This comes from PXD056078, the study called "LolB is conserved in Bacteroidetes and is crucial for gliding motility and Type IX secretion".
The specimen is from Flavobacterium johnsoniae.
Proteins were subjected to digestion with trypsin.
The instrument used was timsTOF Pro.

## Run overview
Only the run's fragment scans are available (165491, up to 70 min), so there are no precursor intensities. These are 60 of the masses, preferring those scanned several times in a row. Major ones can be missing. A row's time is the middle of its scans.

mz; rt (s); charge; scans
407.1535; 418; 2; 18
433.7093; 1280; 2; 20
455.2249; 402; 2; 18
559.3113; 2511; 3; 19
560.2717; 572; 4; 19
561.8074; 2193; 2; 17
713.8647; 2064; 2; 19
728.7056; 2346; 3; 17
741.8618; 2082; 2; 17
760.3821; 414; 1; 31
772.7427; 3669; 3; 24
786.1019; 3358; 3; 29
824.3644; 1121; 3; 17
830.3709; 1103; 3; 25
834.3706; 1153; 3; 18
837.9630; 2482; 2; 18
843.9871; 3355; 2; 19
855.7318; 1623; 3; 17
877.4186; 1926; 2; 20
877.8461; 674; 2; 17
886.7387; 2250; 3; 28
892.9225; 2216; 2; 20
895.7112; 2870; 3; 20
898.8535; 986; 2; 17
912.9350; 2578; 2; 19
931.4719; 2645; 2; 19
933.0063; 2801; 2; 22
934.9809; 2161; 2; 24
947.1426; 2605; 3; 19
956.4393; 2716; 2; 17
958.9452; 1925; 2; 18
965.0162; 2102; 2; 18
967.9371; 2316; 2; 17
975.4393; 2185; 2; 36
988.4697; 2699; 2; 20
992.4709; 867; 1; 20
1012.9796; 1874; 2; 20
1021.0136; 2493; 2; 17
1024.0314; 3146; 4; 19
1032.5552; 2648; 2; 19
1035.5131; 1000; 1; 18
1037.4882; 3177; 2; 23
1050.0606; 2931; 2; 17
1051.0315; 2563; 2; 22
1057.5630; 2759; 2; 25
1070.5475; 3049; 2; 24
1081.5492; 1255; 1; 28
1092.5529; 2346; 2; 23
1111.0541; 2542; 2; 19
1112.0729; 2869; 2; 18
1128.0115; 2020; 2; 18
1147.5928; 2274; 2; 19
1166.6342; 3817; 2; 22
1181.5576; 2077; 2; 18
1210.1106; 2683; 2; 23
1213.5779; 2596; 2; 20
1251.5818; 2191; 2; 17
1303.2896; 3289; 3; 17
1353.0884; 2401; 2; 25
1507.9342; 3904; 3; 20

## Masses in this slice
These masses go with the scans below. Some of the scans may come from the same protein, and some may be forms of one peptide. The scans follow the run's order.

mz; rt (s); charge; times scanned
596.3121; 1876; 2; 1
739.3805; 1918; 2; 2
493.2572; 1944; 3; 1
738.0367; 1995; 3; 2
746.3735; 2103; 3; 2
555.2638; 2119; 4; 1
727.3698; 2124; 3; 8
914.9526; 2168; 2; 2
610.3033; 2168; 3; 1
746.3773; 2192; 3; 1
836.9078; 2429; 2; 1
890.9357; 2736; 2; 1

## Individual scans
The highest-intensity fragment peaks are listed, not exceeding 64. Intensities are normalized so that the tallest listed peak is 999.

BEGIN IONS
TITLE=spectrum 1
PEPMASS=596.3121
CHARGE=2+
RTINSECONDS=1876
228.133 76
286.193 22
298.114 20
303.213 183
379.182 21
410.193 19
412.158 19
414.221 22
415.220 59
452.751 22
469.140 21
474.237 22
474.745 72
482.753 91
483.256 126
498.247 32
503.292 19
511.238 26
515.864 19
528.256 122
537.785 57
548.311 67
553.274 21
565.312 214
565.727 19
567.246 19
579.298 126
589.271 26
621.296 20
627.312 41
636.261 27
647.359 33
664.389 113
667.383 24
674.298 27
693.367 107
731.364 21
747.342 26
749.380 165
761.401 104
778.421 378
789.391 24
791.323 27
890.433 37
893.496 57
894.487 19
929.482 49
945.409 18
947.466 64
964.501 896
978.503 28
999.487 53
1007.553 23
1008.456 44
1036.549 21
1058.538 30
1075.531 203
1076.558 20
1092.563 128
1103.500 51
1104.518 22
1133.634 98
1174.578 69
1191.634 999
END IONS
Shortlist: {"VQWNVFDKR": "90%"}
Protein: SusC-like TonB-dependent receptor (Fjoh_0736, A5FLZ8)
Peak annotations: {"228.133": "b2", "286.193": "y2-NH3", "303.213": "y2", "414.221": "b3", "474.237": "y7-NH3 2+", "482.753": "y7 2+", "511.238": "b4-NH3", "528.256": "b4", "537.785": "y8-H2O 2+", "565.312": "y4", "647.359": "y5-NH3", "664.389": "y5", "761.401": "y6-NH3", "778.421": "y6", "947.466": "y7-NH3", "964.501": "y7", "999.487": "b8-H2O", "1075.531": "y8-NH3", "1092.563": "y8", "1191.634": "precursor"}

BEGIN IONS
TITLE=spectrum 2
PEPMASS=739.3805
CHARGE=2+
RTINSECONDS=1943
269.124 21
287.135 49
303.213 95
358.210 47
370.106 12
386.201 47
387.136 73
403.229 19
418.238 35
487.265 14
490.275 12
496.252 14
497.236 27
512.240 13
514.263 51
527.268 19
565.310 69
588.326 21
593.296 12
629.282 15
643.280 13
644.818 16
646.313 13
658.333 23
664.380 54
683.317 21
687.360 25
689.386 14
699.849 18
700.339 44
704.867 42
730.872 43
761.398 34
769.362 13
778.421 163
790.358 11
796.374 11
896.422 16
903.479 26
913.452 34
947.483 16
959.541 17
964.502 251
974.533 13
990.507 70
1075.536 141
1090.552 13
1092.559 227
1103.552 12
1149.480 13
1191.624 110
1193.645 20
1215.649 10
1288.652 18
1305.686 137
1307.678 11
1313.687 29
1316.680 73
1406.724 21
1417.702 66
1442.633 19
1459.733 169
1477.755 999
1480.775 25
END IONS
Relative to scan 1, this peptide measures about 286.14 Da heavier. Shared peaks include that scan's y2, y4, y5, y6, y7 and y8. Shifted by that mass: that scan's b2 to 514.263 (b5 here).
Shortlist: {"ATNVQWNVFDKR": "99%"}
Protein: SusC-like TonB-dependent receptor (Fjoh_0736, A5FLZ8)
Peak annotations: {"269.124": "b3-H2O", "287.135": "b3", "303.213": "y2", "358.210": "a4", "386.201": "b4", "418.238": "y3", "496.252": "b5-H2O", "497.236": "b5-NH3", "514.263": "b5", "565.310": "y4", "644.818": "y10-NH3 2+", "664.380": "y5", "683.317": "b6-NH3", "700.339": "b6", "730.872": "precursor-NH3 2+", "761.398": "y6-NH3", "778.421": "y6", "796.374": "b7-H2O", "896.422": "b8-NH3", "913.452": "b8", "947.483": "y7-NH3", "964.502": "y7", "1075.536": "y8-NH3", "1092.559": "y8", "1191.624": "y9", "1288.652": "y10-NH3", "1305.686": "y10", "1406.724": "y11", "1477.755": "precursor"}

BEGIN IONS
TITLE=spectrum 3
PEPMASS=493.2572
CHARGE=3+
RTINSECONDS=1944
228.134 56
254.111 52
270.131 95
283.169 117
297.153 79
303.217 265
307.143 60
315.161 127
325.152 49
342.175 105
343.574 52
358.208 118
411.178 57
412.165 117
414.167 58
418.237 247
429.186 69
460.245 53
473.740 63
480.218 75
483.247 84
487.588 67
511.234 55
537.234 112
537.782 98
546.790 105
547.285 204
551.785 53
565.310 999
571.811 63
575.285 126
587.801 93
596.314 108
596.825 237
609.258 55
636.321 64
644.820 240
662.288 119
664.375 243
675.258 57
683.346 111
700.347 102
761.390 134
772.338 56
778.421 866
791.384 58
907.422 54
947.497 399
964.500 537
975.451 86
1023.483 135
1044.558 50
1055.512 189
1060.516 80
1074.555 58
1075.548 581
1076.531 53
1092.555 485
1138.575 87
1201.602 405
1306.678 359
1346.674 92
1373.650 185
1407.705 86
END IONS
The same neutral mass as scan 2, at another charge and at about the same time. The peaks in common include that scan's b6, y2, y3, y4, y5, y6, y7 and y8.
Shortlist: {"ATNVQWNVFDKR": "99%"}
Protein: SusC-like TonB-dependent receptor (Fjoh_0736, A5FLZ8)
Peak annotations: {"228.134": "internal VQ", "303.217": "y2", "342.175": "internal NVQ", "418.237": "y3", "429.186": "internal QWN", "473.740": "y7-H2O 2+", "487.588": "precursor-NH3 3+", "537.782": "y8-H2O 2+", "546.790": "y8 2+", "565.310": "y4", "587.801": "y9-NH3 2+", "596.314": "y9 2+", "644.820": "y10-NH3 2+", "664.375": "y5", "700.347": "b6", "761.390": "y6-NH3", "778.421": "y6", "964.500": "y7", "1060.516": "b9", "1074.555": "y8-H2O", "1075.548": "y8-NH3", "1092.555": "y8"}

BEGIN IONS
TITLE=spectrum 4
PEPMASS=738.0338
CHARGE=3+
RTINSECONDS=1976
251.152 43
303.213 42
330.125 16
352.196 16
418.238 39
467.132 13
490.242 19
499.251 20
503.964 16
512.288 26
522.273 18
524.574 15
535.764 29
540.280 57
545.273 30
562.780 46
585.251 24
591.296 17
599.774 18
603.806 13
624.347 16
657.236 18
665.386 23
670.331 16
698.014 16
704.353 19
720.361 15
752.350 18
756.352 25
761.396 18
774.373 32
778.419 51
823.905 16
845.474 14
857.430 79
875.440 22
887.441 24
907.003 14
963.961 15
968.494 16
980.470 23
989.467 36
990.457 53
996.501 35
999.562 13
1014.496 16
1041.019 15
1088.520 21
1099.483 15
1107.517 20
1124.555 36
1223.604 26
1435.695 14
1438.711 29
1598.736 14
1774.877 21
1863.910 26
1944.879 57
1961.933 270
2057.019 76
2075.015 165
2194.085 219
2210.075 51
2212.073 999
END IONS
Compared with scan 3, this peptide measures about 734.33 Da heavier. Recurring here: that scan's y2, y3 and y6.
Shortlist: {"HLTSTYATNVQW(+31.99)NVFDKR": "90%"}
Protein: SusC-like TonB-dependent receptor (Fjoh_0736, A5FLZ8)
Peak annotations: {"251.152": "b2", "303.213": "y2", "352.196": "b3", "418.238": "y3", "490.242": "y7-NH3 2+", "522.273": "b5-H2O", "535.764": "b10-H2O 2+", "540.280": "b5", "562.780": "y8 2+", "603.806": "y9-NH3 2+", "761.396": "y6-NH3", "774.373": "b7", "778.419": "y6", "857.430": "b8-H2O", "875.440": "b8", "887.441": "y14 2+", "989.467": "b9", "996.501": "y7", "1088.520": "b10", "1107.517": "y8-NH3", "1124.555": "y8", "1223.604": "y9", "1438.711": "y11", "1944.879": "y16-NH3", "1961.933": "y16", "2057.019": "y17-H2O", "2075.015": "y17", "2212.073": "precursor"}

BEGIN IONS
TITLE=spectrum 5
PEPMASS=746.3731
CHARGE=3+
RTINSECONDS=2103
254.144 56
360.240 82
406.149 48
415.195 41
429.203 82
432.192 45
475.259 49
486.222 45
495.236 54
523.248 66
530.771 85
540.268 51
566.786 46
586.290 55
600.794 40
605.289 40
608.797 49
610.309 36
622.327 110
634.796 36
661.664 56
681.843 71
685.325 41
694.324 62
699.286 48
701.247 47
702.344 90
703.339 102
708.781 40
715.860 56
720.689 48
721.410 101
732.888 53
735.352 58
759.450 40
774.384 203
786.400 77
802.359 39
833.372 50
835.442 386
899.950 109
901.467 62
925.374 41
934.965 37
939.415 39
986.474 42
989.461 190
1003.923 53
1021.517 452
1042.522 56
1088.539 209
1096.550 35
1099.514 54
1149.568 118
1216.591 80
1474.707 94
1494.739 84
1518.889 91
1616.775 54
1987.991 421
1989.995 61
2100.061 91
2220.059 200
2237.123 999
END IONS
Relative to scan 4, the neutral mass is about 25.02 Da heavier. Recurring here: that scan's b5, b7, b9 and b10. Moved by the same mass, divided by the ion's charge: that scan's y7 to 1021.517, y8 to 1149.568, y14 2+ to 899.950, y17 to 2100.061.
Shortlist: {"HLTSTYATNVQWNVFDK(+57.02)R": "70%", "something unlisted": "30%"}
Protein: SusC-like TonB-dependent receptor (Fjoh_0736, A5FLZ8), if the peptide is right
Peak annotations: {"360.240": "y2", "429.203": "b8-H2O 2+", "475.259": "y3", "495.236": "b9 2+", "540.268": "b5", "566.786": "y8-NH3 2+", "608.797": "b11 2+", "622.327": "y4", "681.843": "y10 2+", "685.325": "b6-H2O", "703.339": "b6", "721.410": "y5", "774.384": "b7", "835.442": "y6", "899.950": "y14 2+", "934.965": "y15-NH3 2+", "989.461": "b9", "1021.517": "y7", "1088.539": "b10", "1149.568": "y8", "1216.591": "b11", "2100.061": "y17"}

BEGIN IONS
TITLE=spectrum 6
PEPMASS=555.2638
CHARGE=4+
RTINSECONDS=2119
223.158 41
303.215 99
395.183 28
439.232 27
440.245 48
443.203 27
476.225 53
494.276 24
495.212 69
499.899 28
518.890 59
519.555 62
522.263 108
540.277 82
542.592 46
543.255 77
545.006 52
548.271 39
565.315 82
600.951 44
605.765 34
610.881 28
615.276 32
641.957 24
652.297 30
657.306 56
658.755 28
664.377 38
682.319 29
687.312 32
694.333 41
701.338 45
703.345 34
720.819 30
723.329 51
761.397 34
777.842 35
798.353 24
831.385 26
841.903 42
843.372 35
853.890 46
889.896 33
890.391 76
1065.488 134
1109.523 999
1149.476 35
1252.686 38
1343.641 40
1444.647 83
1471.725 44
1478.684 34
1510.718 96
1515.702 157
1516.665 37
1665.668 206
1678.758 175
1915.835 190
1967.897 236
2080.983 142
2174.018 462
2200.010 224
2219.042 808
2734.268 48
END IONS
Shortlist: no peptide assigned

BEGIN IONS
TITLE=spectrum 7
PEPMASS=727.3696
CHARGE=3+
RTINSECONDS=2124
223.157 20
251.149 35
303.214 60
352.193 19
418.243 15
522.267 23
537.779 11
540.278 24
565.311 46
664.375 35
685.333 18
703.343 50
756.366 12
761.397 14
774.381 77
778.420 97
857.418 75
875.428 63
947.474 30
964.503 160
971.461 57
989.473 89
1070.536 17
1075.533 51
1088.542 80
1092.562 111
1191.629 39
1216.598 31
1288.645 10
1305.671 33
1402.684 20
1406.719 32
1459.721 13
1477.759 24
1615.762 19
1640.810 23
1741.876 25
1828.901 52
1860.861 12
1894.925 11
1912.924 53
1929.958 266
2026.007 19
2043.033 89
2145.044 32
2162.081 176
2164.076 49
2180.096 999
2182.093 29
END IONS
Against scan 4, this peptide measures about 31.99 Da lighter. Recurring here: scan 4's b5, b7, b8, b9, b10, y2, y3 and y6. Shifted by that mass: that scan's y7 to 964.503, y8 to 1092.562, y9 to 1191.629, y11 to 1406.719, y16 to 1929.958.
Shortlist: {"HLTSTYATNVQWNVFDKR": "99%"}
Protein: SusC-like TonB-dependent receptor (Fjoh_0736, A5FLZ8)
Peak annotations: {"223.157": "a2", "251.149": "b2", "303.214": "y2", "418.243": "y3", "522.267": "b5-H2O", "537.779": "y8-H2O 2+", "540.278": "b5", "565.311": "y4", "664.375": "y5", "685.333": "b6-H2O", "703.343": "b6", "756.366": "b7-H2O", "761.397": "y6-NH3", "774.381": "b7", "778.420": "y6", "857.418": "b8-H2O", "875.428": "b8", "947.474": "y7-NH3", "964.503": "y7", "971.461": "b9-H2O", "989.473": "b9", "1070.536": "b10-H2O", "1075.533": "y8-NH3", "1088.542": "b10", "1092.562": "y8", "1191.629": "y9", "1216.598": "b11", "1288.645": "y10-NH3", "1305.671": "y10", "1402.684": "b12", "1406.719": "y11", "1477.759": "y12", "1640.810": "y13", "1741.876": "y14", "1828.901": "y15", "1860.861": "b16-NH3", "1912.924": "y16-NH3", "1929.958": "y16", "2026.007": "y17-NH3", "2043.033": "y17", "2180.096": "precursor"}

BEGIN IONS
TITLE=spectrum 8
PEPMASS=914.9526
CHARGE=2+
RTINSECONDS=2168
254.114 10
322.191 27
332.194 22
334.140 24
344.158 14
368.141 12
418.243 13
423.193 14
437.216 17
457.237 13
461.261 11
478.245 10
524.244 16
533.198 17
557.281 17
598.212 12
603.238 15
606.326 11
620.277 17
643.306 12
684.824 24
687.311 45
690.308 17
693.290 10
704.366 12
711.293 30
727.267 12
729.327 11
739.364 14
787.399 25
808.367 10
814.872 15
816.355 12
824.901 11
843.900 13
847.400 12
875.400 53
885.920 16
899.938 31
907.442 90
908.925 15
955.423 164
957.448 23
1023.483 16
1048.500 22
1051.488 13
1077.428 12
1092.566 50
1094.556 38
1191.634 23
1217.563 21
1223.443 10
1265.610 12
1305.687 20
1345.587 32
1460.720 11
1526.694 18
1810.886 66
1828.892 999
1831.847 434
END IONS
Relative to scan 3, the neutral mass is about 351.14 Da heavier. Recurring here: scan 3's y3 and y8. Moved by the same mass: that scan's b6 to 1051.488 (b9 here).
Shortlist: {"STYATNVQWNVFDKR": "90%"}
Protein: SusC-like TonB-dependent receptor (Fjoh_0736, A5FLZ8)
Peak annotations: {"334.140": "b3-H2O", "418.243": "y3", "423.193": "b4", "524.244": "b5", "620.277": "b6-H2O", "847.400": "b8-H2O", "1051.488": "b9", "1092.566": "y8", "1191.634": "y9", "1305.687": "y10", "1460.720": "y12-NH3", "1526.694": "b13"}

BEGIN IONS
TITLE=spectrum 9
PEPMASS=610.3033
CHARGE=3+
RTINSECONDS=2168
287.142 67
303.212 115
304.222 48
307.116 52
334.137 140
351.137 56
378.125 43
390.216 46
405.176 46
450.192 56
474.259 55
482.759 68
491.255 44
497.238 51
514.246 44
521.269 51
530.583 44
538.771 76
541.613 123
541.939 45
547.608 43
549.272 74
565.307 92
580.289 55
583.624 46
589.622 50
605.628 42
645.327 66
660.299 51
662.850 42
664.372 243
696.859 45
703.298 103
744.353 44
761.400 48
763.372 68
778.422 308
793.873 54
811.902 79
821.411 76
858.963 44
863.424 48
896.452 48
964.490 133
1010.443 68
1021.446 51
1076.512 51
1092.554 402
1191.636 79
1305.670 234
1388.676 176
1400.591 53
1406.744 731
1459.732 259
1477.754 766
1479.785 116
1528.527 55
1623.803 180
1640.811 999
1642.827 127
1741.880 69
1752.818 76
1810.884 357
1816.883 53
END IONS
Same neutral mass as scan 8, in a different charge state and at about the same time. Recurring here: that scan's y8, y9 and y10.
Shortlist: {"STYATNVQWNVFDKR": "99%"}
Protein: SusC-like TonB-dependent receptor (Fjoh_0736, A5FLZ8)
Peak annotations: {"303.212": "y2", "334.137": "b3-H2O", "405.176": "b4-H2O", "482.759": "y7 2+", "547.608": "y13 3+", "565.307": "y4", "664.372": "y5", "761.400": "y6-NH3", "778.422": "y6", "811.902": "y13-H2O 2+", "964.490": "y7", "1092.554": "y8", "1191.636": "y9", "1305.670": "y10", "1406.744": "y11", "1459.732": "y12-H2O", "1477.754": "y12", "1623.803": "y13-NH3", "1640.811": "y13", "1741.880": "y14"}

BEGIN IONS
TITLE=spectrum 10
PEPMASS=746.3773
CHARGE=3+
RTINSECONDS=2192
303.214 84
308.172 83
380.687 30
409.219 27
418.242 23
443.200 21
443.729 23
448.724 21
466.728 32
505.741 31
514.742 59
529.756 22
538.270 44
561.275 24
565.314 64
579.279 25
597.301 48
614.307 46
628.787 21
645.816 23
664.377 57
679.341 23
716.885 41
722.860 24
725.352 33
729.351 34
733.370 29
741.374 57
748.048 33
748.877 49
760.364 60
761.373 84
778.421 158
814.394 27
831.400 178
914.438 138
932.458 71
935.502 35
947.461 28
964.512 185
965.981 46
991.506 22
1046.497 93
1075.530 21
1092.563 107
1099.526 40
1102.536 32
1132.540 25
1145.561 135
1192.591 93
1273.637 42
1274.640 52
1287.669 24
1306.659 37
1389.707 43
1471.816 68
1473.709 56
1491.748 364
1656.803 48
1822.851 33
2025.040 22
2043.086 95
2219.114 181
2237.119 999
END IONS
Relative to scan 7, this peptide measures about 57.02 Da heavier. The peaks in common include that scan's y2, y3, y4, y5, y6, y7 and y8. Shifted by that mass: that scan's b2 to 308.172, b5 to 597.301, b6 to 760.364, b7 to 831.400, b8 to 932.458.
Shortlist: {"H(+57.02)LTSTYATNVQWNVFDKR": "65%", "(+57.02)-HLTSTYATNVQWNVFDKR": "10%", "something unlisted": "25%"}
Protein: SusC-like TonB-dependent receptor (Fjoh_0736, A5FLZ8), if the peptide is right
Peak annotations under the best match: {"303.214": "y2", "308.172": "b2", "380.687": "b6 2+", "409.219": "b3", "418.242": "y3", "466.728": "b8 2+", "514.742": "b9-H2O 2+", "538.270": "y8-NH3 2+", "565.314": "y4", "597.301": "b5", "664.377": "y5", "760.364": "b6", "778.421": "y6", "831.400": "b7", "914.438": "b8-H2O", "932.458": "b8", "964.512": "y7", "1046.497": "b9", "1075.530": "y8-NH3", "1092.563": "y8", "1145.561": "b10", "1273.637": "b11", "1274.640": "b11 M+1", "1287.669": "y10-H2O", "1389.707": "y11-NH3", "2025.040": "y17-H2O", "2237.119": "precursor"}

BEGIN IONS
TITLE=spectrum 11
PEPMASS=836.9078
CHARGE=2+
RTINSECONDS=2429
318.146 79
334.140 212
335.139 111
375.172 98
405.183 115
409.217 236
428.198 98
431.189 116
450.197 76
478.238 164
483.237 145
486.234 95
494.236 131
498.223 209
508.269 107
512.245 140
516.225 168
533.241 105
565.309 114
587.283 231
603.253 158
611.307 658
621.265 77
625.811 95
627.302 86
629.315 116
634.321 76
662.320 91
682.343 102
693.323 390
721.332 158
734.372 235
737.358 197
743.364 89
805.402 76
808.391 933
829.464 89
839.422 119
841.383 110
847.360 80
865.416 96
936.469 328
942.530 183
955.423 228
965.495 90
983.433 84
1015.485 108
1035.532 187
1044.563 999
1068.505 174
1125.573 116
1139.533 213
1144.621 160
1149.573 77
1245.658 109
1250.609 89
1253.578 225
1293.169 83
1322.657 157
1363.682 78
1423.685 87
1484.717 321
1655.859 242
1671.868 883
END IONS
Against scan 9, the neutral mass is about 156.09 Da lighter. Moved by the same mass: scan 9's y7 to 808.391 (y6 here), y8 to 936.469 (y7 here), y9 to 1035.532 (y8 here), y10 to 1149.573 (y9 here), y13 to 1484.717 (y12 here).
Shortlist: {"STYATNVQWNVFDK": "99%"}
Protein: SusC-like TonB-dependent receptor (Fjoh_0736, A5FLZ8)
Peak annotations: {"334.140": "b3-H2O", "405.183": "b4-H2O", "450.197": "internal YATN", "508.269": "y4", "625.811": "y10 2+", "737.358": "b7", "808.391": "y6", "865.416": "b8", "936.469": "y7", "1035.532": "y8", "1149.573": "y9", "1250.609": "y10", "1484.717": "y12"}

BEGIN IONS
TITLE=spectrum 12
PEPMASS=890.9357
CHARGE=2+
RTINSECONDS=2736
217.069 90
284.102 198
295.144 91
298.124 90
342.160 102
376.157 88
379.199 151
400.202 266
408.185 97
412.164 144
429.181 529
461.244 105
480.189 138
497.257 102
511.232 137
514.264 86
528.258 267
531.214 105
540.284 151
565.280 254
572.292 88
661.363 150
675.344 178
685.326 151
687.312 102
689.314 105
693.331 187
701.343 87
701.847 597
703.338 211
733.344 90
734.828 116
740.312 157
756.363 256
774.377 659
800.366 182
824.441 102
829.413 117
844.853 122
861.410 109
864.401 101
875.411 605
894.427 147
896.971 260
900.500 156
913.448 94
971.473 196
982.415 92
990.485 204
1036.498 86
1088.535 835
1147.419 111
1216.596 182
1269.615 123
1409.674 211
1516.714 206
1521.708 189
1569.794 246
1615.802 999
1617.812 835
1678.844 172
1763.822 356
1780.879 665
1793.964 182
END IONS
Relative to scan 7, the neutral mass is about 399.23 Da lighter. Recurring here: scan 7's b5, b6, b7, b8, b10 and b11. Moved by the same mass: scan 7's y6 to 379.199 (y3 here), y7 to 565.280 (y4 here), y8 to 693.331 (y5 here).
Shortlist: {"HLTSTYATNVQWNVF": "99%"}
Protein: SusC-like TonB-dependent receptor (Fjoh_0736, A5FLZ8)
Peak annotations: {"379.199": "y3", "528.258": "internal NVQW", "540.284": "b5", "565.280": "y4", "675.344": "a6", "685.326": "b6-H2O", "693.331": "y5", "701.847": "b12 2+", "703.338": "b6", "756.363": "b7-H2O", "774.377": "b7", "875.411": "b8", "971.473": "b9-H2O", "990.485": "y8-NH3", "1088.535": "b10", "1216.596": "b11", "1516.714": "b13", "1615.802": "b14"}

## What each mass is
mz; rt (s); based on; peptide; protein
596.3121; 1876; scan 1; VQWNVFDKR; SusC-like TonB-dependent receptor (A5FLZ8)
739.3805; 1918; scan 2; ATNVQWNVFDKR; SusC-like TonB-dependent receptor (A5FLZ8)
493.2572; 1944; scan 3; ATNVQWNVFDKR; SusC-like TonB-dependent receptor (A5FLZ8)
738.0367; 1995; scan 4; HLTSTYATNVQW(+31.99)NVFDKR; SusC-like TonB-dependent receptor (A5FLZ8)
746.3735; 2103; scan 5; HLTSTYATNVQWNVFDK(+57.02)R (uncertain); SusC-like TonB-dependent receptor (A5FLZ8), if the peptide is right
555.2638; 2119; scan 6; unassigned; -
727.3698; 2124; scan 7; HLTSTYATNVQWNVFDKR; SusC-like TonB-dependent receptor (A5FLZ8)
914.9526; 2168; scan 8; STYATNVQWNVFDKR; SusC-like TonB-dependent receptor (A5FLZ8)
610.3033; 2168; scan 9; STYATNVQWNVFDKR; SusC-like TonB-dependent receptor (A5FLZ8)
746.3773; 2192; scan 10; H(+57.02)LTSTYATNVQWNVFDKR (uncertain); SusC-like TonB-dependent receptor (A5FLZ8), if the peptide is right
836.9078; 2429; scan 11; STYATNVQWNVFDK; SusC-like TonB-dependent receptor (A5FLZ8)
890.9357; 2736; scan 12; HLTSTYATNVQWNVF; SusC-like TonB-dependent receptor (A5FLZ8)

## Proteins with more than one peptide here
- Scans 1, 2, 3, 4, 7, 8, 9, 11 and 12: 6 peptides of SusC-like TonB-dependent receptor (Fjoh_0736, A5FLZ8). These scans cover residues 546-563 of its 942 residues. Scans 5 and 10 may belong here too.